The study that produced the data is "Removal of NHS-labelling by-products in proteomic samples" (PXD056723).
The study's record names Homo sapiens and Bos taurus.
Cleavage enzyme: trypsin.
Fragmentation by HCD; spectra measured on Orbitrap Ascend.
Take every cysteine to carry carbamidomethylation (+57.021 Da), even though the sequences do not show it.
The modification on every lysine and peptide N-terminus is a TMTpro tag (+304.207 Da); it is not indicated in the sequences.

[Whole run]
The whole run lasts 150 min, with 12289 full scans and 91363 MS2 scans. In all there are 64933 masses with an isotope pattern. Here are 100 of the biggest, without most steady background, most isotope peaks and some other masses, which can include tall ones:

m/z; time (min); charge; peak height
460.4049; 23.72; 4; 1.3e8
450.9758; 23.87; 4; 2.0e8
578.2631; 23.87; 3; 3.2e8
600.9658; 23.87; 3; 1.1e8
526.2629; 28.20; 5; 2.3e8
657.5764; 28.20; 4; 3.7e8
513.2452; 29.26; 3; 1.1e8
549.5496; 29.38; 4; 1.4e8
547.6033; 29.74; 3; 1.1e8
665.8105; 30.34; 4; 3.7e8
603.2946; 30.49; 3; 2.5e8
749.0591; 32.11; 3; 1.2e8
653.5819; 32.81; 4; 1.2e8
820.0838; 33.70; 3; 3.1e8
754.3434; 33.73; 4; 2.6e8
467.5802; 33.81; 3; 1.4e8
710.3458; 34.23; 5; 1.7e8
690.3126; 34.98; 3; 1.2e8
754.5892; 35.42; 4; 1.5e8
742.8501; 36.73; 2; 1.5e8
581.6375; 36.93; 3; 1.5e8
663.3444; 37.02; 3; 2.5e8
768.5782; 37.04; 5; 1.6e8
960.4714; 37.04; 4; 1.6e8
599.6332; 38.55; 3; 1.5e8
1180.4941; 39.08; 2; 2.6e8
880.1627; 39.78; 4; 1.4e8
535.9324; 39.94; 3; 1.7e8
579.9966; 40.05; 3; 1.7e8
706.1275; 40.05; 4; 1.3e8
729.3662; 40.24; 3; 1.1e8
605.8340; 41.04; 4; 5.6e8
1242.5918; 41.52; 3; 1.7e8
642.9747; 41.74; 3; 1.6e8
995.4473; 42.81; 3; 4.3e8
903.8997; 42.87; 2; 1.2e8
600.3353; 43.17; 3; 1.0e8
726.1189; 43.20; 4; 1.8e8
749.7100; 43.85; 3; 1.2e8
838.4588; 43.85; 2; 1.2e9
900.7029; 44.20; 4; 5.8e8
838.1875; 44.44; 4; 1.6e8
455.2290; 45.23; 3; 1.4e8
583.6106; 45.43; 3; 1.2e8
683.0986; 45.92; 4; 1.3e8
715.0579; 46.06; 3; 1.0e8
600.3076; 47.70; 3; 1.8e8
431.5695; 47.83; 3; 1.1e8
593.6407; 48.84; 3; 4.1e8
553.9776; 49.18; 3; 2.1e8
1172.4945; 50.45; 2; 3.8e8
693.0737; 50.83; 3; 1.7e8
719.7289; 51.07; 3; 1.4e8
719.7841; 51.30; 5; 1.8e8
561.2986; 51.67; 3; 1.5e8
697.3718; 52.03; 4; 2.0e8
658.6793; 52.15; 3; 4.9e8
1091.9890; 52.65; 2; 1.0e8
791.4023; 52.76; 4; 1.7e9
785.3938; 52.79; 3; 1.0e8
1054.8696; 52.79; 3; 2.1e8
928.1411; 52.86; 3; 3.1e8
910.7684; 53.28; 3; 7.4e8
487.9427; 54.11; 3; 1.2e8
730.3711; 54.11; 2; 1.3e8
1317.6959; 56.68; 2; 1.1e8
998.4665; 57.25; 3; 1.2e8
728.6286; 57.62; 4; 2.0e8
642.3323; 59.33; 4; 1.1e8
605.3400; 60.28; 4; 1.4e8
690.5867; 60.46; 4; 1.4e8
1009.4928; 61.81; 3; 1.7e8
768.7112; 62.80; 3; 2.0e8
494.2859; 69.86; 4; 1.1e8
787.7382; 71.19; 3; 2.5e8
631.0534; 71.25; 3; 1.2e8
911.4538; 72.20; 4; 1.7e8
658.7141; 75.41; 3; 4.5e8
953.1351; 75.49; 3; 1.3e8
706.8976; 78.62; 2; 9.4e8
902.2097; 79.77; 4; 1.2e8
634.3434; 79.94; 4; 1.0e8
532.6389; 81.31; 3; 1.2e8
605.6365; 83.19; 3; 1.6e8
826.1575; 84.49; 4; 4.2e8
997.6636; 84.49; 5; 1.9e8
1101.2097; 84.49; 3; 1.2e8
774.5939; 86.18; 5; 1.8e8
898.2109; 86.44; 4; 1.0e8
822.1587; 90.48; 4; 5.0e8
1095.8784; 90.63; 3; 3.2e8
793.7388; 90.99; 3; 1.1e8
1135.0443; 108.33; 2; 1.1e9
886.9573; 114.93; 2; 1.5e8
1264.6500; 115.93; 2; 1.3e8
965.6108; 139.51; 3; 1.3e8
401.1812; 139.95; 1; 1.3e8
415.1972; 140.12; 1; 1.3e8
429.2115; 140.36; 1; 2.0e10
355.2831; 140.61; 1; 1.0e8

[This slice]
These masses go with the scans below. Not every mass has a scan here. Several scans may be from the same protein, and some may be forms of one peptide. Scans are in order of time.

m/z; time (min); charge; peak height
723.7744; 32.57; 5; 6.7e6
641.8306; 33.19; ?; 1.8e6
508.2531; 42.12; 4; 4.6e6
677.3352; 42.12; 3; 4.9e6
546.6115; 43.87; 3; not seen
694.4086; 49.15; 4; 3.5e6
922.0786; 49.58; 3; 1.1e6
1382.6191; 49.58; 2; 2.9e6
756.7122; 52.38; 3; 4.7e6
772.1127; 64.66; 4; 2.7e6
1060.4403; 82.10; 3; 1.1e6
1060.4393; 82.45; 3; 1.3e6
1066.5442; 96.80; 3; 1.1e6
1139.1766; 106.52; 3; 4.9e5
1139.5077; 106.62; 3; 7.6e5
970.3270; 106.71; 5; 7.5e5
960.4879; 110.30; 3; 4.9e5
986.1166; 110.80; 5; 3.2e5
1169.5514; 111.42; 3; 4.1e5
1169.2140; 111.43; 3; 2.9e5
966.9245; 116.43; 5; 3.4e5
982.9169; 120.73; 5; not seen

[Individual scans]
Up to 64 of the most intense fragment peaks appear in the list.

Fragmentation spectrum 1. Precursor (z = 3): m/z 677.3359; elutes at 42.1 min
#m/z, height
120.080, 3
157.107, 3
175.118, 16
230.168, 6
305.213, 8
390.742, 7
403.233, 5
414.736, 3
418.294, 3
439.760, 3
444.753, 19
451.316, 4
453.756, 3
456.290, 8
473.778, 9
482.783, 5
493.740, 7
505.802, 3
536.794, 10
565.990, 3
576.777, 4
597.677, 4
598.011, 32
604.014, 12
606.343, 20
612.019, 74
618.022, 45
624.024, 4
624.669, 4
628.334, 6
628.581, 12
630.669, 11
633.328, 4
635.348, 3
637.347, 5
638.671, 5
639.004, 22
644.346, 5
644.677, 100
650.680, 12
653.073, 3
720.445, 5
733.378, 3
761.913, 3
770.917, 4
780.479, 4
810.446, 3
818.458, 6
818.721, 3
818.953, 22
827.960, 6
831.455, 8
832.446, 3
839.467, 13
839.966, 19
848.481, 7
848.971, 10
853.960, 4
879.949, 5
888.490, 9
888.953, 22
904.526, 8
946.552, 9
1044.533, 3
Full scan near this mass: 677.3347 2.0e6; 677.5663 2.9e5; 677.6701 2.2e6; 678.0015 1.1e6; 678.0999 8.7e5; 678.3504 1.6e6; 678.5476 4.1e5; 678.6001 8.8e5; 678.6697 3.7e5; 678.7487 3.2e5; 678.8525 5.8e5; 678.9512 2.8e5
Putative IDs:
1. LACRT[Phospho]PS[Phospho]PARPALR, 0.90
Source protein: DNA replication factor Cdt1 (CDT1, Q9H211)
Ions assigned:
- y1-H2O, 157.107
- y1, 175.118
- whole tag, 305.213
- y7^2+, 390.742
- b4^2+, 403.233
- b1, 418.294
- b5-H3PO4^2+, 444.753
- y4, 456.290
- y9-H3PO4^2+, 473.778
- b5^2+, 493.740
- b7-H3PO4^2+, 576.777
- prec-H3PO4^3+, 644.677
- y7, 780.479
- b5-H3PO4, 888.490
- y9-H3PO4, 946.552
- y9, 1044.533

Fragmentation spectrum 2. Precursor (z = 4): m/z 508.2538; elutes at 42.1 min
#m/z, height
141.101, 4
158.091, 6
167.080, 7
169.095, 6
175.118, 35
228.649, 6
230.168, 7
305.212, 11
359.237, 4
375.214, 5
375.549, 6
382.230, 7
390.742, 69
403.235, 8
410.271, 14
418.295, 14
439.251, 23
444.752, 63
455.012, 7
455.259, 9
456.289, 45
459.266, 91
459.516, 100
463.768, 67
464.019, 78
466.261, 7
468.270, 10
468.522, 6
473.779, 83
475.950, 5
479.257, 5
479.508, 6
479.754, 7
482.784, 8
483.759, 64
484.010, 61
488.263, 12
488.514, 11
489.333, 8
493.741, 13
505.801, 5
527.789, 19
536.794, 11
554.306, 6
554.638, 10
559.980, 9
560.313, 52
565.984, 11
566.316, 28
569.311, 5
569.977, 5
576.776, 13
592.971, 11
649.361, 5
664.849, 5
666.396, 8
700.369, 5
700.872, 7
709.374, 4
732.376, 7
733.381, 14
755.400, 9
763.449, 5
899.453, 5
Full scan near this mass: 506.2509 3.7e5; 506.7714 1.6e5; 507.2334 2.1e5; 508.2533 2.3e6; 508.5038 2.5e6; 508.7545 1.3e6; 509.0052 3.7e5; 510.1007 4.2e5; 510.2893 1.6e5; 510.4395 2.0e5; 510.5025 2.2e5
Same neutral mass as scan 1, in a different charge state and at about the same time. Recurring here: scan 1's b1, b4^2+, b5^2+, y1, y4 and y7^2+.
Putative IDs:
1. LACRT[Phospho]PS[Phospho]PARPALR, 0.99
Source protein: DNA replication factor Cdt1 (CDT1, Q9H211)
Ions assigned:
- y1-NH3, 158.091
- y1, 175.118
- y4^2+, 228.649
- whole tag, 305.212
- y3, 359.237
- y7-NH3^2+, 382.230
- y7^2+, 390.742
- b4^2+, 403.235
- b1, 418.295
- b5-H3PO4^2+, 444.752
- y4, 456.289
- y9-H3PO4^2+, 473.779
- prec-H3PO4^4+, 483.759
- prec-H3PO4^4+ iso1, 484.010
- b2, 489.333
- b5^2+, 493.741
- b7-H3PO4^2+, 576.776
- b3, 649.361
- y6-NH3, 666.396
- y7-NH3, 763.449

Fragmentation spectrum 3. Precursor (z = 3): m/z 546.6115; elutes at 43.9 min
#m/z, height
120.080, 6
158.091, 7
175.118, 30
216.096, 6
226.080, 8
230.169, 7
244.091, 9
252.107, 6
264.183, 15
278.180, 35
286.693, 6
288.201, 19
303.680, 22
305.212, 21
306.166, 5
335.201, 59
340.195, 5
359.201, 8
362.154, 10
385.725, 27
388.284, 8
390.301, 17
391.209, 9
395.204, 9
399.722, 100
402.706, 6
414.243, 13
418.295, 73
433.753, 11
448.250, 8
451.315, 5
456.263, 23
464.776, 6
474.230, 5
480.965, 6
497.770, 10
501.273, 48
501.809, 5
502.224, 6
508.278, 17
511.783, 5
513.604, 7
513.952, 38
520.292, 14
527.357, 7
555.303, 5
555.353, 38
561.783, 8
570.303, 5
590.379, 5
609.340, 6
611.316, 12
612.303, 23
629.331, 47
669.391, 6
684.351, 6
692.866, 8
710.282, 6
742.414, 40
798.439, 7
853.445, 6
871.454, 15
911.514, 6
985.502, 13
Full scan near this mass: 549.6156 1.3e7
Putative IDs:
1. LHNELQSGS[Phospho]LR, 0.95
Source protein: RRP12-like protein (RRP12, Q5JTH9)
Ions assigned:
- y1-NH3, 158.091
- y1, 175.118
- internal QS, 216.096
- internal NE-H2O, 226.080
- internal NE, 244.091
- internal HN, 252.107
- b2^2+, 278.180
- y2, 288.201
- whole tag, 305.212
- b3^2+, 335.201
- a1, 390.301
- b4-NH3^2+, 391.209
- b4^2+, 399.722
- y4-H3PO4, 414.243
- b1, 418.295
- b5^2+, 456.263
- y5-H3PO4, 501.273
- b6-NH3^2+, 511.783
- prec-H3PO4^3+, 513.952
- b6^2+, 520.292
- a2, 527.357
- b2, 555.353
- y10-H3PO4^2+, 561.783
- y6-H3PO4, 629.331
- b3, 669.391
- y6-NH3, 710.282
- y7-H3PO4, 742.414
- b4, 798.439
- y8-H3PO4, 871.454
- b5, 911.514
- y9-H3PO4, 985.502

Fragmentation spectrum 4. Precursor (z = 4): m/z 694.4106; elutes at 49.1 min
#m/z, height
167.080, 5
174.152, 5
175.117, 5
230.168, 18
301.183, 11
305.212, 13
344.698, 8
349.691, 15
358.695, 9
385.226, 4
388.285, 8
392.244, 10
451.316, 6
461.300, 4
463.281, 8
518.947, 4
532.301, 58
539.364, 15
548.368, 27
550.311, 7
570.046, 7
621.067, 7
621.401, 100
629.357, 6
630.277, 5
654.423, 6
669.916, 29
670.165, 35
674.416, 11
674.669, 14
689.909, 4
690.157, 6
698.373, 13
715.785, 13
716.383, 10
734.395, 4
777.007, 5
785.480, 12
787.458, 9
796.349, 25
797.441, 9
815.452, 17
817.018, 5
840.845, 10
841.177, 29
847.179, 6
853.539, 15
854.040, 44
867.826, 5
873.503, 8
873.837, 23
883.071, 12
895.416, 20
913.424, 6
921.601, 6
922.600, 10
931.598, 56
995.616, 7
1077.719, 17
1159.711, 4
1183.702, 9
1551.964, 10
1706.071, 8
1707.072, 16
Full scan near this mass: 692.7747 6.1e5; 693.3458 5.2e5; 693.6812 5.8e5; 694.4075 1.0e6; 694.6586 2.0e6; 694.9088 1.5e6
Putative IDs:
1. SAS[Phospho]PSVPGPTKPKPK, 0.99
Source protein: Histone-lysine N-methyltransferase 2A (KMT2A, Q03164)
Ions assigned:
- whole tag, 305.212
- b1, 392.244
- y1, 451.316
- b2, 463.281
- b3-H3PO4, 532.301
- y4^2+, 539.364
- y2, 548.368
- y7^3+, 570.046
- y9^3+, 621.401
- b4-H3PO4, 629.357
- b3, 630.277
- y10^3+, 654.423
- prec-H3PO4^4+, 669.916
- prec-H3PO4^4+ iso1, 670.165
- prec-H2O^4+, 689.909
- prec-NH3^4+, 690.157
- y12^3+, 715.785
- b5-H3PO4, 716.383
- internal PGPTK, 785.480
- b5-H2O, 796.349
- b6-H3PO4, 815.452
- y8^2+, 883.071
- b6-H2O, 895.416
- b6, 913.424
- y9-H2O^2+, 922.600
- y9^2+, 931.598
- y4, 1077.719

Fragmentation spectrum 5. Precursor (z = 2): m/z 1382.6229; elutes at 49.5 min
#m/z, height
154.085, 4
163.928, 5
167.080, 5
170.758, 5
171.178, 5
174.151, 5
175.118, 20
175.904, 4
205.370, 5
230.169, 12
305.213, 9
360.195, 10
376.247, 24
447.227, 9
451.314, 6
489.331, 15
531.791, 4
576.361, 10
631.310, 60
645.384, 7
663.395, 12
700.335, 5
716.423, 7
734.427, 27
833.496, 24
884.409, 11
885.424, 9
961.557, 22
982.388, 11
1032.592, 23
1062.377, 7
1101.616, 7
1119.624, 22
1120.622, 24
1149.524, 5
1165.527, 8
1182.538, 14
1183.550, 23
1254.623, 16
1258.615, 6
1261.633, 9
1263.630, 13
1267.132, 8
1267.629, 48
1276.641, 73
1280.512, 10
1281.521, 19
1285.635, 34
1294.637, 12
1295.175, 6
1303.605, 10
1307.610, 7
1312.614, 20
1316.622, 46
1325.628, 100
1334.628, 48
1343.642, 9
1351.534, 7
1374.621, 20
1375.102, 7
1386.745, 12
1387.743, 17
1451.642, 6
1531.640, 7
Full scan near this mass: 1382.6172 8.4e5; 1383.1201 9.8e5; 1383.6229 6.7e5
Putative IDs:
1. ALSSAVQASPTS[Phospho]PGGSPSS[Phospho]PSSGQR, 0.90
Source protein: Histone-lysine N-methyltransferase 2A (KMT2A, Q03164)
Ions assigned:
- y1, 175.118
- whole tag, 305.213
- y3, 360.195
- b1, 376.247
- y4, 447.227
- b2, 489.331
- b3, 576.361
- y6, 631.310
- b4-H2O, 645.384
- b4, 663.395
- y7-H3PO4, 700.335
- b5-H2O, 716.423
- b5, 734.427
- b6, 833.496
- y9-H3PO4, 884.409
- b7, 961.557
- y9, 982.388
- b8, 1032.592
- b9-H2O, 1101.616
- b9, 1119.624
- b9 iso1, 1120.622
- y13-H3PO4, 1182.538
- y13, 1280.512
- b12-H3PO4, 1386.745
- b12-H3PO4 iso1, 1387.743

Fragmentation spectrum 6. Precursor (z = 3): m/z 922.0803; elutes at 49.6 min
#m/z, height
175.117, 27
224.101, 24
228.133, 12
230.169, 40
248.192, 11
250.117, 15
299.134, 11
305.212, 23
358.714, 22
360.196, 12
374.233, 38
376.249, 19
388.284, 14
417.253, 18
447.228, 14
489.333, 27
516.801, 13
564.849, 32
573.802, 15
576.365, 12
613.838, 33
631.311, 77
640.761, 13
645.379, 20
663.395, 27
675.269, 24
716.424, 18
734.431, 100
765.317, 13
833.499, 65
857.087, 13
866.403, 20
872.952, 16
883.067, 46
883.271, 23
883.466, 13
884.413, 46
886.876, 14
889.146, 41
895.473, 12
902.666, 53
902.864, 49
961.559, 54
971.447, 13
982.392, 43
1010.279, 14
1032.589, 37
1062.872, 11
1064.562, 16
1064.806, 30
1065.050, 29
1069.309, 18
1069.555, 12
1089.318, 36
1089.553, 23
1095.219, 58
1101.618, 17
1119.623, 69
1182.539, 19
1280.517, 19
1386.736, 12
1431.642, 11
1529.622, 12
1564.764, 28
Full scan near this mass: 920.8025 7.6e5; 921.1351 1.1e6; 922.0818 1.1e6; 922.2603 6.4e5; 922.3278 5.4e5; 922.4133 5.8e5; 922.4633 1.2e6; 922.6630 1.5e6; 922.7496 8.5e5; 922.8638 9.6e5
The same neutral mass as scan 5, at another charge and at about the same time. Shared peaks include scan 5's b8, b9, y1, y3, y4, y6, y9 and y13.
Putative IDs:
1. ALSSAVQASPTS[Phospho]PGGSPSS[Phospho]PSSGQR, 0.85
2. ALSSAVQASPTS[Phospho]PGGSPS[Phospho]SPSSGQR, 0.10
Source protein: Histone-lysine N-methyltransferase 2A (KMT2A, Q03164)
Ions assigned, assuming the first:
- y1, 175.117
- internal VQ, 228.133
- internal PGGS, 299.134
- whole tag, 305.212
- y3, 360.196
- b1, 376.249
- y4, 447.228
- b2, 489.333
- b3, 576.365
- y6, 631.311
- y13^2+, 640.761
- b4-H2O, 645.379
- b4, 663.395
- y14-H3PO4^2+, 675.269
- b5-H2O, 716.424
- b5, 734.431
- b6, 833.499
- y9-H3PO4, 884.413
- b7, 961.559
- y10-H3PO4, 971.447
- y9, 982.392
- b8, 1032.589
- b9-H2O, 1101.618
- b9, 1119.623
- y13-H3PO4, 1182.539
- y13, 1280.517
- b12-H3PO4, 1386.736

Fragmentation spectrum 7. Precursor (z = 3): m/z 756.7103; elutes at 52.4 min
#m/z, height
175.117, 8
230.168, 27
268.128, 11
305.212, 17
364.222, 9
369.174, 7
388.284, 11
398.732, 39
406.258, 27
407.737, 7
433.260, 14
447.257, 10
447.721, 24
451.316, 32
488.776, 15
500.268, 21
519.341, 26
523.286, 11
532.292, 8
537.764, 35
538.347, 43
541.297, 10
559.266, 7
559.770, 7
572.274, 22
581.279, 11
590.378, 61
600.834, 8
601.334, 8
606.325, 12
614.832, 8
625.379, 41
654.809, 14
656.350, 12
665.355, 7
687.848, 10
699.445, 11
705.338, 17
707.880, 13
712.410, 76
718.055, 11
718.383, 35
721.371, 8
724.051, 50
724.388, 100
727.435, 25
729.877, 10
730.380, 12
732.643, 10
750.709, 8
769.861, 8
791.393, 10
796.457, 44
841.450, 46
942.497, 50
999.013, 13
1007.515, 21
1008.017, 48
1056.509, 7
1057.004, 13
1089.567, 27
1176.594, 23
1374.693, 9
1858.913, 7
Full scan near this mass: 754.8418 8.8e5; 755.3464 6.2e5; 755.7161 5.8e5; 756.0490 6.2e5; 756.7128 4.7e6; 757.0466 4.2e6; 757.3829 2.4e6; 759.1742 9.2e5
Putative IDs:
1. TIAHS[Phospho]PTSFTESSSK, 0.99
Source protein: Histone-lysine N-methyltransferase 2A (KMT2A, Q03164)
Ions assigned:
- whole tag, 305.212
- b4^2+, 364.222
- b5-H3PO4^2+, 398.732
- b1, 406.258
- b6-H3PO4^2+, 447.257
- b5^2+, 447.721
- y1, 451.316
- b2, 519.341
- b7-H2O^2+, 537.764
- y2, 538.347
- b8-H3PO4^2+, 541.297
- b8-H2O^2+, 581.279
- b3, 590.378
- b9-H3PO4^2+, 614.832
- y3, 625.379
- b9-H2O^2+, 654.809
- b10-H3PO4^2+, 665.355
- y10^2+, 687.848
- a4, 699.445
- b10-H2O^2+, 705.338
- y4, 712.410
- prec-H3PO4^3+, 724.051
- prec-H3PO4^3+ iso1, 724.388
- b4, 727.435
- b11-H3PO4^2+, 729.877
- b11-H3PO4^2+ iso1, 730.380
- prec-H2O^3+, 750.709
- b11-H2O^2+, 769.861
- b5-H3PO4, 796.457
- y5, 841.450
- y6, 942.497
- y7, 1089.567
- y8, 1176.594
- y10, 1374.693

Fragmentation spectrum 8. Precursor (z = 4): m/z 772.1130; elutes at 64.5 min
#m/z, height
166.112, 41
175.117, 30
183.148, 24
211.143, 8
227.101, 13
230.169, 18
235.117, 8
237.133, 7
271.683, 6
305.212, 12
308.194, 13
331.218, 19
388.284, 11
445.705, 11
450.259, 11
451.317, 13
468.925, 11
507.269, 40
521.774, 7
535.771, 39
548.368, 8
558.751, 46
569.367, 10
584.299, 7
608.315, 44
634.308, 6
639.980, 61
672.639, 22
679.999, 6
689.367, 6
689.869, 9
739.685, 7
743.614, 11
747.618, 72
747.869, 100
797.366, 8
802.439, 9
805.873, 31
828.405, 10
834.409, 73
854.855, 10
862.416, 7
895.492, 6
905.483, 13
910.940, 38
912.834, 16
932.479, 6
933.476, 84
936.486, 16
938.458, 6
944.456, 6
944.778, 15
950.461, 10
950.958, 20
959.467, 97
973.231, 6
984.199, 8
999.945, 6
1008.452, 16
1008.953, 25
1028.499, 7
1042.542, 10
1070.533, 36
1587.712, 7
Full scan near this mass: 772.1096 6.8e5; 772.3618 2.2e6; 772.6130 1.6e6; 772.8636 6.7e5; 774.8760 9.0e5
Putative IDs:
1. SDTPEVHPPLPISQS[Phospho]PENESNDRR, 0.80
2. SDTPEVHPPLPIS[Phospho]QSPENESNDRR, 0.15
Source protein: Histone-lysine N-methyltransferase 2A (KMT2A, Q03164)
Ions assigned, assuming the first:
- y2^2+, 166.112
- y1, 175.117
- internal PL-CO, 183.148
- internal PL, 211.143
- internal PE, 227.101
- internal HP, 235.117
- internal VH, 237.133
- whole tag, 305.212
- internal PPL, 308.194
- y2, 331.218
- y7^2+, 445.705
- b2, 507.269
- b7^2+, 535.771
- y9^2+, 558.751
- b8^2+, 584.299
- b3, 608.315
- y17^3+, 672.639
- b10^2+, 689.367
- b10^2+ iso1, 689.869
- prec-H3PO4^4+, 747.618
- prec-H3PO4^4+ iso1, 747.869
- y14-H3PO4^2+, 805.873
- b5, 834.409
- y14^2+, 854.855
- y15-H3PO4^2+, 862.416
- a6, 905.483
- y16-H3PO4^2+, 910.940
- b6, 933.476
- b15-H3PO4^2+, 936.486
- y17-H3PO4^2+, 959.467
- y17-NH3^2+, 999.945
- y17^2+, 1008.452
- y17^2+ iso1, 1008.953
- a7, 1042.542
- b7, 1070.533

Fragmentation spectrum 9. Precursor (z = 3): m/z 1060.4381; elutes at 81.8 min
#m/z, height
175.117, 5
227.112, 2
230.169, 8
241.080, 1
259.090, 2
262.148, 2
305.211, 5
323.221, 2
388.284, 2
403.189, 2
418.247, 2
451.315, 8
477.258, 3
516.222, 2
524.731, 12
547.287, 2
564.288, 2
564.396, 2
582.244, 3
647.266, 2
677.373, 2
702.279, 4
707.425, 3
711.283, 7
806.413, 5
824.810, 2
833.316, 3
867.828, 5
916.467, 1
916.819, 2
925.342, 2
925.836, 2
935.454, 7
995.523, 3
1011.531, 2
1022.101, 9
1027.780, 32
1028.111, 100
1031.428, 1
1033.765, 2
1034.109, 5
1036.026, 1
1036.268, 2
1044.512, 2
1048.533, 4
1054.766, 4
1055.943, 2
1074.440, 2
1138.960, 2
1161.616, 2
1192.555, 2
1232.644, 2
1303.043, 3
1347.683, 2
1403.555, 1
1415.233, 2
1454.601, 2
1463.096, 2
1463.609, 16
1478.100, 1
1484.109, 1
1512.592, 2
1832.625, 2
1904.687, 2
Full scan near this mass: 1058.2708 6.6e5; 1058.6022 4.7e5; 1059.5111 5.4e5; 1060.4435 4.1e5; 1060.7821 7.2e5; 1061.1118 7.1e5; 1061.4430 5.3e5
Putative IDs:
1. GDSIEEILADS[Phospho]EDEEDNEEEERSR, 0.99
Source protein: RRP12-like protein (RRP12, Q5JTH9)
Ions assigned:
- y1, 175.117
- y2, 262.148
- whole tag, 305.211
- y6^2+, 403.189
- y3, 418.247
- b2, 477.258
- y8-NH3^2+, 516.222
- y8^2+, 524.731
- y4, 547.287
- b3, 564.288
- y9^2+, 582.244
- b4, 677.373
- y11-H2O^2+, 702.279
- y11^2+, 711.283
- b5, 806.413
- y13-NH3^2+, 824.810
- y13^2+, 833.316
- y14-H3PO4^2+, 867.828
- y14^2+, 916.819
- y15-H3PO4^2+, 925.342
- y15-H3PO4^2+ iso1, 925.836
- b6, 935.454
- prec-H3PO4^3+, 1027.780
- prec-H3PO4^3+ iso1, 1028.111
- y8-NH3, 1031.428
- b7, 1048.533
- prec-NH3^3+, 1054.766
- b8, 1161.616
- y22-H3PO4^2+, 1303.043
- b10, 1347.683
- y11-H2O, 1403.555
- y14, 1832.625

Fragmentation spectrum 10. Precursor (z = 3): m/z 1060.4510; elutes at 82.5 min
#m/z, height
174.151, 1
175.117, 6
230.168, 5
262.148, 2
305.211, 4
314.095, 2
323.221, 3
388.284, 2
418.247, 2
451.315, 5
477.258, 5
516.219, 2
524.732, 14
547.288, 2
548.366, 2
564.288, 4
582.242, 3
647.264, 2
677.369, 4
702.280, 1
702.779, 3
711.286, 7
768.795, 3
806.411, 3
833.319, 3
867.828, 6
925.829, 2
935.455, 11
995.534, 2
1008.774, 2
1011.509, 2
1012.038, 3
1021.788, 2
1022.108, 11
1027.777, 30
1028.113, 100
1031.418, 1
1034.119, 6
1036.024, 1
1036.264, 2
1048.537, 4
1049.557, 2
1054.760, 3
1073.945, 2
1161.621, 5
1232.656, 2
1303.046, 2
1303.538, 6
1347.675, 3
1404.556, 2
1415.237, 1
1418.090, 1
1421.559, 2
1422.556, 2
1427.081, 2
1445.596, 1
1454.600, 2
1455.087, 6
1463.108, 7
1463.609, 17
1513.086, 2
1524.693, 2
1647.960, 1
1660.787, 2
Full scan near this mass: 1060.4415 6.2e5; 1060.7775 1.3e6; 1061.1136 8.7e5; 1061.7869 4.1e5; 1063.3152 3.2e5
The same precursor as scan 9. The peaks in common include scan 9's y1, y2, y3, y4, y8^2+, y9^2+, y11^2+ and y13^2+.
Putative IDs:
1. GDSIEEILADS[Phospho]EDEEDNEEEERSR, 0.90
Source protein: RRP12-like protein (RRP12, Q5JTH9)
Ions assigned:
- y1, 175.117
- y2, 262.148
- whole tag, 305.211
- y3, 418.247
- b2, 477.258
- y8-NH3^2+, 516.219
- y8^2+, 524.732
- y4, 547.288
- b3, 564.288
- y9^2+, 582.242
- b4, 677.369
- y11-H2O^2+, 702.280
- y11-NH3^2+, 702.779
- y11^2+, 711.286
- y12^2+, 768.795
- b5, 806.411
- y13^2+, 833.319
- y14-H3PO4^2+, 867.828
- b6, 935.455
- prec-H3PO4^3+, 1027.777
- prec-H3PO4^3+ iso1, 1028.113
- y8-NH3, 1031.418
- b7, 1048.537
- prec-NH3^3+, 1054.760
- y18-H3PO4^2+, 1073.945
- b8, 1161.621
- b9, 1232.656
- y22-H3PO4^2+, 1303.046
- y22-H3PO4^2+ iso1, 1303.538
- b10, 1347.675
- y11, 1421.559
- y11 iso1, 1422.556

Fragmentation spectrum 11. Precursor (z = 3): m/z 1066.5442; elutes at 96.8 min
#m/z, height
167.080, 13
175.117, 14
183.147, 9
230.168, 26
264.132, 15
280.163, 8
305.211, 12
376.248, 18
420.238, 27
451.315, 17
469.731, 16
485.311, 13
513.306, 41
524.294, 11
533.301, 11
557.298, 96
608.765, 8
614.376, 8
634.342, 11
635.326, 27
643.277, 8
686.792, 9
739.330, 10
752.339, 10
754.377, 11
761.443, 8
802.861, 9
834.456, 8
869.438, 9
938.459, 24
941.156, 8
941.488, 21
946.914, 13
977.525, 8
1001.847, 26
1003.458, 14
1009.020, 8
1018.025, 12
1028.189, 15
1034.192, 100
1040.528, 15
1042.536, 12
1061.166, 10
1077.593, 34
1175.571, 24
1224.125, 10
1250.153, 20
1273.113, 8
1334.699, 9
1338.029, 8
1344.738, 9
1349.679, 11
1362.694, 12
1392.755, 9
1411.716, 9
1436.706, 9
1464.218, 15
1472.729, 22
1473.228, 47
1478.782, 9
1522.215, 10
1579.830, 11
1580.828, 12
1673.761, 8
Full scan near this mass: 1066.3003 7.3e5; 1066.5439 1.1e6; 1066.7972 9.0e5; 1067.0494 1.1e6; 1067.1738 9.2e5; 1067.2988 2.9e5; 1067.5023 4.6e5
Putative IDs:
1. ATS[Phospho]AKPFTPPS[Phospho]GPGRFPVPPAGHR, 0.20
2. ATS[Phospho]AKPFT[Phospho]PPSGPGRFPVPPAGHR, 0.15
3. ATSAKPFT[Phospho]PPS[Phospho]GPGRFPVPPAGHR, 0.05
4. AT[Phospho]SAKPFTPPS[Phospho]GPGRFPVPPAGHR, 0.05
5. something unlisted, 0.55
Source protein: WAS/WASL-interacting protein family member 1 (WIPF1, Q08DX4, Bos taurus), if the peptide is right
Ions assigned, assuming the first:
- y1, 175.117
- whole tag, 305.211
- b1, 376.248
- y6, 634.342
- y9, 977.525
- b16-H2O^2+, 1175.571
- b17-H2O^2+, 1224.125
- y13, 1344.738
- y23-H3PO4^2+, 1362.694
- y23^2+, 1411.716

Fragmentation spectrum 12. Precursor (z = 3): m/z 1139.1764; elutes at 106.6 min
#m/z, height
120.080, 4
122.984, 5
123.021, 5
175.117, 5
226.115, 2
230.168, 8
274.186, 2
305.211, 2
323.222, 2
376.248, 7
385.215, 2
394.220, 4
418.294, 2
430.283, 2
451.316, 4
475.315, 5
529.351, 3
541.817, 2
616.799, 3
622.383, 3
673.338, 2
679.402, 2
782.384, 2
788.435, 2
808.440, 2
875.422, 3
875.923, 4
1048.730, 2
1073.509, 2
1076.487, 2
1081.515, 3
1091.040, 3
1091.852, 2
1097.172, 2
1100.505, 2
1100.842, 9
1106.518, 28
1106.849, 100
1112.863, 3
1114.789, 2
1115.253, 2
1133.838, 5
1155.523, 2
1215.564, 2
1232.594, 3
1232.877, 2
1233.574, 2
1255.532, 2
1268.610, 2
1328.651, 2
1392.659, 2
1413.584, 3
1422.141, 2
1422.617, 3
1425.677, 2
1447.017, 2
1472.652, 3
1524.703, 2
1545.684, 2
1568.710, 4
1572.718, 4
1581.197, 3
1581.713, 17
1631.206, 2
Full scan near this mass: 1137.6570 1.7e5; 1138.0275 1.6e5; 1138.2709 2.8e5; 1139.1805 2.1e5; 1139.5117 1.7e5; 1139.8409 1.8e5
Putative IDs:
1. AVFGESGGGGGSGEDEQFLGFGS[Phospho]DEEVRVR, 0.90
Source protein: Histone-lysine N-methyltransferase 2A (KMT2A, Q03164)
Ions assigned:
- imm. F, 120.080
- y1, 175.117
- y2, 274.186
- whole tag, 305.211
- b1, 376.248
- y6-H2O^2+, 385.215
- y6^2+, 394.220
- y3, 430.283
- b2, 475.315
- y4, 529.351
- y11-H3PO4^2+, 616.799
- b3, 622.383
- y12-H3PO4^2+, 673.338
- b4, 679.402
- b5, 808.440
- y15-H3PO4^2+, 875.422
- y15-H3PO4^2+ iso1, 875.923
- prec-H3PO4^3+, 1106.518
- prec-H3PO4^3+ iso1, 1106.849
- y11-H3PO4, 1232.594
- y10-H2O, 1255.532
- b15, 1568.710
- y13-H2O, 1572.718

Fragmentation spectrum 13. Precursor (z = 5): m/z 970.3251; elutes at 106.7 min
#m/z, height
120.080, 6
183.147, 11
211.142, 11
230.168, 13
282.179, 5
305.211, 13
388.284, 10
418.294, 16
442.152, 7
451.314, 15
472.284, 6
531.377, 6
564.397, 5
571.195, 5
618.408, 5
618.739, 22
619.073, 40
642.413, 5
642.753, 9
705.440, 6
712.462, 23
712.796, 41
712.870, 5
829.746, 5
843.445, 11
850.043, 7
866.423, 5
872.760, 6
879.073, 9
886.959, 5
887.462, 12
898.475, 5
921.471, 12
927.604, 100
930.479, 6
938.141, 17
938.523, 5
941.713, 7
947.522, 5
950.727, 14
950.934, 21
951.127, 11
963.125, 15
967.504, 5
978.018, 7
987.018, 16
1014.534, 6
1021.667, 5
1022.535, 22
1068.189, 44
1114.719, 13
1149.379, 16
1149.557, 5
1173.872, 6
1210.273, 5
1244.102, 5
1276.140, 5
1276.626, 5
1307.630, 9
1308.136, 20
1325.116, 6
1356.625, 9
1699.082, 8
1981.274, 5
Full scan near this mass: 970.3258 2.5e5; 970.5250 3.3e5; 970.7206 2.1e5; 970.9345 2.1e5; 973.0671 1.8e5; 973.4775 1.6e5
Putative IDs:
1. ILSSM[Oxidation]GNDDKSSIAGS[Phospho]EDAEPLAPPIKPIKPVTR isolated at M+1, 0.80
2. ILSSM[Oxidation]GNDDKSS[Phospho]IAGSEDAEPLAPPIKPIKPVTR isolated at M+1, 0.05
3. something unlisted, 0.15
Source protein: Histone-lysine N-methyltransferase 2A (KMT2A, Q03164)
Ions assigned, assuming the first:
- internal PL-CO, 183.147
- internal PL, 211.142
- internal PLA, 282.179
- whole tag, 305.211
- b1, 418.294
- y4, 472.284
- b2, 531.377
- b3, 618.408
- y11^3+, 618.739
- y11^3+ iso1, 619.073
- y12^3+, 642.413
- y12^3+ iso1, 642.753
- b4, 705.440
- y14^3+, 712.462
- y14^3+ iso1, 712.796
- b10^2+, 843.445
- y10^2+, 879.073
- b11^2+, 886.959
- b11^2+ iso1, 887.462
- b12-H2O^2+, 921.471
- y11^2+, 927.604
- b12^2+, 930.479
- y12^2+, 963.125
- b13-H2O^2+, 978.018
- b13^2+, 987.018
- b14^2+, 1022.535
- y14^2+, 1068.189
- y7, 1114.719
- b20-H3PO4^2+, 1307.630
- b20-H3PO4^2+ iso1, 1308.136
- b20^2+, 1356.625

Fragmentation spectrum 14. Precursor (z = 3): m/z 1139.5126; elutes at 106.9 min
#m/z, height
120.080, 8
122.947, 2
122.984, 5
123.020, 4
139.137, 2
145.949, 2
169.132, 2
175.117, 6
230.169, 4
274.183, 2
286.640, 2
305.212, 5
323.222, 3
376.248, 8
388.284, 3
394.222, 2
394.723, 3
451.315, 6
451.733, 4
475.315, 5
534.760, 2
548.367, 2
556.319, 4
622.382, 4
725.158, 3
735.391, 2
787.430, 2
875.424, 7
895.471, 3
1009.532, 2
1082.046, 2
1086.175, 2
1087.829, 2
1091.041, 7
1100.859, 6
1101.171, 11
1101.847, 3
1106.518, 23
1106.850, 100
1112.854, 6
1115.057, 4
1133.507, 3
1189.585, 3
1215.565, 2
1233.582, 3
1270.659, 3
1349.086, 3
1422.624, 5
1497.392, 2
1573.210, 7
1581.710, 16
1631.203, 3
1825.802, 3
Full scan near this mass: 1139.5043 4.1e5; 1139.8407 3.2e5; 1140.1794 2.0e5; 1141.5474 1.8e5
Putative IDs:
1. AVFGESGGGGGSGEDEQFLGFGS[Phospho]DEEVRVR isolated at M+1, 0.85
2. something unlisted, 0.15
Source protein: Histone-lysine N-methyltransferase 2A (KMT2A, Q03164)
Ions assigned:
- imm. F, 120.080
- y1, 175.117
- y2, 274.183
- whole tag, 305.212
- b1, 376.248
- y6^2+, 394.222
- y6^2+ iso1, 394.723
- y7^2+, 451.733
- b2, 475.315
- b3, 622.382
- y6, 787.430
- y15-H3PO4^2+, 875.424
- b6, 895.471
- prec-H3PO4^3+, 1106.518
- prec-H3PO4^3+ iso1, 1106.850
- prec-NH3^3+, 1133.507
- b17, 1825.802

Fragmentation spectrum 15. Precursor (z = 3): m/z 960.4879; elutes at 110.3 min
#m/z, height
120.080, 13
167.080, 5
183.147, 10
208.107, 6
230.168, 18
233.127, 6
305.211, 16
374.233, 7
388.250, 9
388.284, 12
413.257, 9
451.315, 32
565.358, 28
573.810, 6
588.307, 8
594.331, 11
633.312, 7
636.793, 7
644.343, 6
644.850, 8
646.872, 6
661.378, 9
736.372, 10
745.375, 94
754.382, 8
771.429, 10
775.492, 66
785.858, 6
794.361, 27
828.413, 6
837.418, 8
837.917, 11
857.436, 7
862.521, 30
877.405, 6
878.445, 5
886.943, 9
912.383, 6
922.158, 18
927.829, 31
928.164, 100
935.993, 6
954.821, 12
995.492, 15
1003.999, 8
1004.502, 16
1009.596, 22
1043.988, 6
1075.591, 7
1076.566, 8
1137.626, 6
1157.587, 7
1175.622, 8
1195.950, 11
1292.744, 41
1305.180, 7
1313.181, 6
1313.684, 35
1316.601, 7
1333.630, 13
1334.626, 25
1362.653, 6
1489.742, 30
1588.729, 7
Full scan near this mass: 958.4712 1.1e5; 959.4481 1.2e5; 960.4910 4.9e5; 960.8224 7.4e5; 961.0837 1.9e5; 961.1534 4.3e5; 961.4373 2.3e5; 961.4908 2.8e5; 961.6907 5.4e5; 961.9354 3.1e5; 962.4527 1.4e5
Putative IDs:
1. S[Phospho]GSDRNSAILSDPSVFSPLNK, 0.50
2. SGS[Phospho]DRNSAILSDPSVFSPLNK, 0.20
3. SGS[Phospho]DRNSALLSDPSVFSPLNK, 0.20
4. SGSDRNS[Phospho]AILSDPSVFSPLNK, 0.15
Source protein: Histone-lysine N-methyltransferase 2A (KMT2A, Q03164)
Ions assigned, assuming the first:
- imm. F, 120.080
- whole tag, 305.211
- y4^2+, 388.250
- y1, 451.315
- y2, 565.358
- b4-H3PO4, 633.312
- b9^2+, 636.793
- b10-H3PO4^2+, 644.343
- b10-H3PO4^2+ iso1, 644.850
- y9^2+, 646.872
- b12-H3PO4^2+, 745.375
- y4, 775.492
- b12-NH3^2+, 785.858
- b12^2+, 794.361
- b14-H3PO4^2+, 837.418
- b14-H3PO4^2+ iso1, 837.917
- y5, 862.521
- b14-H2O^2+, 877.405
- b15-H3PO4^2+, 886.943
- prec-H3PO4^3+, 927.829
- prec-NH3^3+, 954.821
- b17-H3PO4^2+, 1003.999
- b17-H3PO4^2+ iso1, 1004.502
- y6, 1009.596
- b17-H2O^2+, 1043.988
- y9, 1292.744
- b12-H3PO4, 1489.742

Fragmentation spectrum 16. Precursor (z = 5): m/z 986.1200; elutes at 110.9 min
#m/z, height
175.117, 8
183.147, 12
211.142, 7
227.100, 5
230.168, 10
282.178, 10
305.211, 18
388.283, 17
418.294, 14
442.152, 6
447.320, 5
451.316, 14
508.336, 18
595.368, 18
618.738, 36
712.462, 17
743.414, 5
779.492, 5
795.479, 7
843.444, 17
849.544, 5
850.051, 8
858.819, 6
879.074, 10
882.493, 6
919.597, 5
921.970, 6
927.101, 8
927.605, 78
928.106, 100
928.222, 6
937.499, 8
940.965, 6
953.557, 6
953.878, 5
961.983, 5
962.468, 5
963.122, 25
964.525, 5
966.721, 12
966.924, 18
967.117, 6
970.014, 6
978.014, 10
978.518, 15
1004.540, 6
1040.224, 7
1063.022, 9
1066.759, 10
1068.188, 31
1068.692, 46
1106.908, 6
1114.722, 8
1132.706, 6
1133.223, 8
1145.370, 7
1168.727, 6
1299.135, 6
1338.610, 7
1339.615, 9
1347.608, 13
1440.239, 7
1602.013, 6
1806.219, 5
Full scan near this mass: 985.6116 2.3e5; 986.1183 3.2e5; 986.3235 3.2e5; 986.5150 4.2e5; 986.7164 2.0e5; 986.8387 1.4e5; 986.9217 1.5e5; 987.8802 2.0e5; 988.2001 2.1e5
Putative IDs:
1. ILS[Phospho]SM[Oxidation]GNDDKSSIAGS[Phospho]EDAEPLAPPIKPIKPVTR, 0.15
2. ILSSM[Oxidation]GNDDKSS[Phospho]IAGS[Phospho]EDAEPLAPPIKPIKPVTR, 0.10
3. ILSSM[Oxidation]GNDDKS[Phospho]SIAGS[Phospho]EDAEPLAPPIKPIKPVTR, 0.10
4. ILS[Phospho]SM[Oxidation]GNDDKS[Phospho]SIAGSEDAEPLAPPIKPIKPVTR, 0.10
5. something unlisted, 0.55
Source protein: Histone-lysine N-methyltransferase 2A (KMT2A, Q03164), if the peptide is right
Ions assigned, assuming the first:
- y1, 175.117
- internal PLA, 282.178
- whole tag, 305.211
- b1, 418.294
- y11^3+, 618.738
- y14^3+, 712.462
- y10^2+, 879.074
- y11^2+, 927.605
- y11^2+ iso1, 928.106
- y12^2+, 963.122
- b13-H3PO4^2+, 978.014
- b13-H3PO4^2+ iso1, 978.518
- y14^2+, 1068.188
- y14^2+ iso1, 1068.692
- y7, 1114.722
- y15^2+, 1132.706
- b20-H3PO4^2+, 1347.608

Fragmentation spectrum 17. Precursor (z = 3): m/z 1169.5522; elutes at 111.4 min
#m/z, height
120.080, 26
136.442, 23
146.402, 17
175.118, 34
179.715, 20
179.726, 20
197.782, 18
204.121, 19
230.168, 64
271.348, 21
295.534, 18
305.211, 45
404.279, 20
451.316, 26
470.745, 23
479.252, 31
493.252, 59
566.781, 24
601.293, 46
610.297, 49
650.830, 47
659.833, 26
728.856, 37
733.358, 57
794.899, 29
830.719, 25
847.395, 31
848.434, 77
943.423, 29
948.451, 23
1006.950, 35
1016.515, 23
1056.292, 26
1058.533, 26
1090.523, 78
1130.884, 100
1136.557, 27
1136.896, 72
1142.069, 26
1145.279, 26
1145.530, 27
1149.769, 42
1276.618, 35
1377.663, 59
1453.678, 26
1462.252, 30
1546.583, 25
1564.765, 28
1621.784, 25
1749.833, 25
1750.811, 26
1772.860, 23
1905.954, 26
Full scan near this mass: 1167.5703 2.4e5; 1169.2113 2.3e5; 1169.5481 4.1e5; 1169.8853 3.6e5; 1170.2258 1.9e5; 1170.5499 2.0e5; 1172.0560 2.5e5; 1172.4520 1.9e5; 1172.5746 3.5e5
Putative IDs:
1. TEQGGAHFS[Phospho]VSSLAEGSVTSVGSVNPAENFR isolated at M+1, 0.35
2. TEQGGAHFSVSS[Phospho]LAEGSVTSVGSVNPAENFR isolated at M+1, 0.30
3. TEQGGAHFSVS[Phospho]SLAEGSVTSVGSVNPAENFR isolated at M+1, 0.20
4. something unlisted, 0.15
Source protein: X-ray repair cross-complementing protein 5 (XRCC5, P13010)
Ions assigned, assuming the first:
- imm. F, 120.080
- y1, 175.118
- whole tag, 305.211
- b7^2+, 493.252
- b8^2+, 566.781
- b9-H3PO4^2+, 601.293
- b10-H3PO4^2+, 650.830
- y6, 733.358
- y7, 847.395
- b6, 848.434
- b15^2+, 943.423
- b17-NH3^2+, 1006.950
- y10, 1090.523
- prec-H3PO4^3+, 1136.557
- prec-H3PO4^3+ iso1, 1136.896
- y12, 1276.618
- y13, 1377.663
- y17, 1749.833

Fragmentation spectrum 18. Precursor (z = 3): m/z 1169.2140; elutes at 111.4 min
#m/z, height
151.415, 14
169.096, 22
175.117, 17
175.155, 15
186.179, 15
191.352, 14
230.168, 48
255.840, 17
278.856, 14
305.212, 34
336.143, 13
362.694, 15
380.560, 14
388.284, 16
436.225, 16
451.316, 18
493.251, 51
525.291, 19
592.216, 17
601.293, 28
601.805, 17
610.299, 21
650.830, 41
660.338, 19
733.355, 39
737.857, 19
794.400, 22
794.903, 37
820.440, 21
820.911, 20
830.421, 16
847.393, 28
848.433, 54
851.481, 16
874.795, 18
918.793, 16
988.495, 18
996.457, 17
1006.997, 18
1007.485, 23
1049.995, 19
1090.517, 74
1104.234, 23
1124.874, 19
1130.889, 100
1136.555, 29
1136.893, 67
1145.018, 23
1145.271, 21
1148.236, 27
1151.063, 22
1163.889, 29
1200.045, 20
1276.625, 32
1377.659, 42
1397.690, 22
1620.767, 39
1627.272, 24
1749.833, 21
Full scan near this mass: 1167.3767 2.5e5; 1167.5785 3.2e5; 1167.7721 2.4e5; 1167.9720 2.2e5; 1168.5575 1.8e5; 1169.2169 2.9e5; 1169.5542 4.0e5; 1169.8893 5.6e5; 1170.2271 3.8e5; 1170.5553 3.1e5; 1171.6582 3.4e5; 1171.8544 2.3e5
Putative IDs:
1. TEQGGAHFS[Phospho]VSSLAEGSVTSVGSVNPAENFR, 0.80
2. TEQGGAHFSVSS[Phospho]LAEGSVTSVGSVNPAENFR, 0.10
3. TEQGGAHFSVS[Phospho]SLAEGSVTSVGSVNPAENFR, 0.05
Source protein: X-ray repair cross-complementing protein 5 (XRCC5, P13010)
Ions assigned, assuming the first:
- y1, 175.117
- whole tag, 305.212
- y3, 436.225
- b7^2+, 493.251
- b9-H3PO4^2+, 601.293
- b10-H3PO4^2+, 650.830
- y6, 733.355
- b12-H3PO4^2+, 737.857
- b13-H3PO4^2+, 794.400
- b13-H3PO4^2+ iso1, 794.903
- a6, 820.440
- b6-H2O, 830.421
- y7, 847.393
- b6, 848.433
- y10, 1090.517
- prec-H3PO4^3+, 1136.555
- prec-H3PO4^3+ iso1, 1136.893
- b21-NH3^2+, 1200.045
- y12, 1276.625
- y13, 1377.659
- y16, 1620.767
- y17, 1749.833

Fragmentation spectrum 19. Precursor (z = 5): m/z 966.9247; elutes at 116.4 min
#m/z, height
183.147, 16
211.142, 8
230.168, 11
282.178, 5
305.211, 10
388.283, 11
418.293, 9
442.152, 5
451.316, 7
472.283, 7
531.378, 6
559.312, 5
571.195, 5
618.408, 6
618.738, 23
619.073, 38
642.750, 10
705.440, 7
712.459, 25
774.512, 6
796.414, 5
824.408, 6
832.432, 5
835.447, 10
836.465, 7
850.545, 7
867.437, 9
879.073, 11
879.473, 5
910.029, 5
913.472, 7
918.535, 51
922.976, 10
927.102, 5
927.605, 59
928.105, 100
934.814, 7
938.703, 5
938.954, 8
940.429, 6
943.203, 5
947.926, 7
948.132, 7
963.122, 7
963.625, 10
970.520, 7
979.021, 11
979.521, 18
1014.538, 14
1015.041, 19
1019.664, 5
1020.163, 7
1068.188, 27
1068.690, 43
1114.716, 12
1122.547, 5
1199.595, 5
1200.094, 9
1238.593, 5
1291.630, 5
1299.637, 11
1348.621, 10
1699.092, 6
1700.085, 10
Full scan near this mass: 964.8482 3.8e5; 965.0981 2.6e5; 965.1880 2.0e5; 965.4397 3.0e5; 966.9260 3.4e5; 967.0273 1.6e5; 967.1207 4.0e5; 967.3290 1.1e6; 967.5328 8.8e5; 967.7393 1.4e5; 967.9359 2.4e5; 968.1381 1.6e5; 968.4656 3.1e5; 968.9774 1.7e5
Putative IDs:
1. ILSSMGNDDKSSIAGS[Phospho]EDAEPLAPPIKPIKPVTR, 0.65
2. ILSSMGNDDKSS[Phospho]IAGSEDAEPLAPPIKPIKPVTR, 0.15
3. ILSSMGNDDKS[Phospho]SIAGSEDAEPLAPPIKPIKPVTR, 0.10
Source protein: Histone-lysine N-methyltransferase 2A (KMT2A, Q03164)
Ions assigned, assuming the first:
- internal PLA, 282.178
- whole tag, 305.211
- b1, 418.293
- y4, 472.283
- b2, 531.378
- b3, 618.408
- y11^3+, 618.738
- y11^3+ iso1, 619.073
- b4, 705.440
- y14^3+, 712.459
- b10^2+, 835.447
- y10^2+, 879.073
- b12-H2O^2+, 913.472
- y11^2+, 927.605
- y11^2+ iso1, 928.105
- y12^2+, 963.122
- y12^2+ iso1, 963.625
- b13^2+, 979.021
- b13^2+ iso1, 979.521
- b14^2+, 1014.538
- b14^2+ iso1, 1015.041
- y13^2+, 1019.664
- y13^2+ iso1, 1020.163
- y14^2+, 1068.188
- y14^2+ iso1, 1068.690
- y7, 1114.716
- b18-H3PO4^2+, 1199.595
- b18-H3PO4^2+ iso1, 1200.094
- b20-H3PO4^2+, 1299.637
- b20^2+, 1348.621

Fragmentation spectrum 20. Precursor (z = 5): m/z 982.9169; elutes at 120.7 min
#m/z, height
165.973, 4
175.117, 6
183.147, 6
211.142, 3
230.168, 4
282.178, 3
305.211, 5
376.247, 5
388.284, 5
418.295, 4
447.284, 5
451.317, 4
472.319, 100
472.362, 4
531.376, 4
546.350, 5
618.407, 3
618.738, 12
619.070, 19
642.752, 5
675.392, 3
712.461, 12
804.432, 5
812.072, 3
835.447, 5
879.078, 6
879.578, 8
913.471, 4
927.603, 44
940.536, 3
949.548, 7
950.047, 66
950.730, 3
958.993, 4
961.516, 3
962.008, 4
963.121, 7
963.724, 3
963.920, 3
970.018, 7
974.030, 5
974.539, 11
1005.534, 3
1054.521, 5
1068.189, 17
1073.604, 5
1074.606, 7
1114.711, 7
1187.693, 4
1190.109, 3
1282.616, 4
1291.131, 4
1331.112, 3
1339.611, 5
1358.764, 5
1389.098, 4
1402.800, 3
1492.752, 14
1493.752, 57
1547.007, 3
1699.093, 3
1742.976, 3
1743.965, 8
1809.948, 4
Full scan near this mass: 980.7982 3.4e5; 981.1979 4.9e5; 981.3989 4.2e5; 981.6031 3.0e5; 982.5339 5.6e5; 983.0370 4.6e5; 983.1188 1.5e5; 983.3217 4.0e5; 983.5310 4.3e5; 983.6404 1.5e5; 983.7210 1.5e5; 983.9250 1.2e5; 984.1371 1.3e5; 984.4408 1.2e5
Putative IDs:
1. ILSSMGNDDKSS[Phospho]IAGS[Phospho]EDAEPLAPPIKPIKPVTR, 0.30
2. ILSSMGNDDKS[Phospho]SIAGS[Phospho]EDAEPLAPPIKPIKPVTR, 0.30
3. ILSS[Phospho]MGNDDKSSIAGS[Phospho]EDAEPLAPPIKPIKPVTR, 0.25
4. something unlisted, 0.15
Source protein: Histone-lysine N-methyltransferase 2A (KMT2A, Q03164)
Ions assigned, assuming the first:
- y1, 175.117
- internal PLA, 282.178
- whole tag, 305.211
- b1, 418.295
- b2, 531.376
- b3, 618.407
- y11^3+, 618.738
- y11^3+ iso1, 619.070
- y14^3+, 712.461
- b10^2+, 835.447
- y10^2+, 879.078
- y10^2+ iso1, 879.578
- b12-H3PO4^2+, 913.471
- y11^2+, 927.603
- y12^2+, 963.121
- b13-H3PO4^2+, 970.018
- b14-H3PO4^2+, 1005.534
- b14^2+, 1054.521
- y14^2+, 1068.189
- y7, 1114.711
- b20-H3PO4^2+, 1339.611
- y8, 1547.007

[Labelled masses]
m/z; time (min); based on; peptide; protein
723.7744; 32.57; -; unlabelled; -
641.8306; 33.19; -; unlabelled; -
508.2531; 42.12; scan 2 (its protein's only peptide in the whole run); LACRT[Phospho]PS[Phospho]PARPALR; CDT1 (rests on one peptide)
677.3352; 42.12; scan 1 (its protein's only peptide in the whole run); LACRT[Phospho]PS[Phospho]PARPALR; CDT1 (rests on one peptide)
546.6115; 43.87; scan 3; LHNELQSGS[Phospho]LR; RRP12
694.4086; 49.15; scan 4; SAS[Phospho]PSVPGPTKPKPK; KMT2A
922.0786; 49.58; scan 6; ALSSAVQASPTS[Phospho]PGGSPSS[Phospho]PSSGQR (site uncertain); KMT2A
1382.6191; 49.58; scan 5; ALSSAVQASPTS[Phospho]PGGSPSS[Phospho]PSSGQR; KMT2A
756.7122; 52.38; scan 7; TIAHS[Phospho]PTSFTESSSK; KMT2A
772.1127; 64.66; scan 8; SDTPEVHPPLPISQS[Phospho]PENESNDRR (site uncertain); KMT2A
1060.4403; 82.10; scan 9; GDSIEEILADS[Phospho]EDEEDNEEEERSR; RRP12
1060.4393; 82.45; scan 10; GDSIEEILADS[Phospho]EDEEDNEEEERSR; RRP12
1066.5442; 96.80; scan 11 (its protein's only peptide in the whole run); ATS[Phospho]AKPFTPPS[Phospho]GPGRFPVPPAGHR (only a guess); WIPF1, if the peptide is right (rests on one peptide)
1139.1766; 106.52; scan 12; AVFGESGGGGGSGEDEQFLGFGS[Phospho]DEEVRVR; KMT2A
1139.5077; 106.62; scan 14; AVFGESGGGGGSGEDEQFLGFGS[Phospho]DEEVRVR isolated at M+1; KMT2A
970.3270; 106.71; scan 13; ILSSM[Oxidation]GNDDKSSIAGS[Phospho]EDAEPLAPPIKPIKPVTR isolated at M+1 (site uncertain); KMT2A
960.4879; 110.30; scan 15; S[Phospho]GSDRNSAILSDPSVFSPLNK (site uncertain); KMT2A
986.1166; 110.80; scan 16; ILS[Phospho]SM[Oxidation]GNDDKSSIAGS[Phospho]EDAEPLAPPIKPIKPVTR (only a guess); KMT2A, if the peptide is right
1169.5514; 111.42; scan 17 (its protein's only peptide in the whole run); TEQGGAHFS[Phospho]VSSLAEGSVTSVGSVNPAENFR isolated at M+1 (site uncertain); XRCC5 (rests on one peptide)
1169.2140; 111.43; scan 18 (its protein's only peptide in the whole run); TEQGGAHFS[Phospho]VSSLAEGSVTSVGSVNPAENFR (site uncertain); XRCC5 (rests on one peptide)
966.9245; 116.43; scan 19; ILSSMGNDDKSSIAGS[Phospho]EDAEPLAPPIKPIKPVTR (site uncertain); KMT2A
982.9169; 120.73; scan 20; ILSSMGNDDKSS[Phospho]IAGS[Phospho]EDAEPLAPPIKPIKPVTR (site uncertain); KMT2A

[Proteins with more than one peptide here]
- Scans 3, 9 and 10: 2 peptides of RRP12-like protein (RRP12, Q5JTH9). These scans cover residues 58-68 and 1070-1093 of its 1297 residues.
- Scans 4, 5, 6, 7, 8, 12, 13, 14, 15, 19 and 20: 7 peptides of Histone-lysine N-methyltransferase 2A (KMT2A, Q03164). These scans cover residues 131-160, 181-201, 504-527, 1104-1137, 2094-2108 and 3500-3539 of its 3969 residues. Scan 16 may belong here too.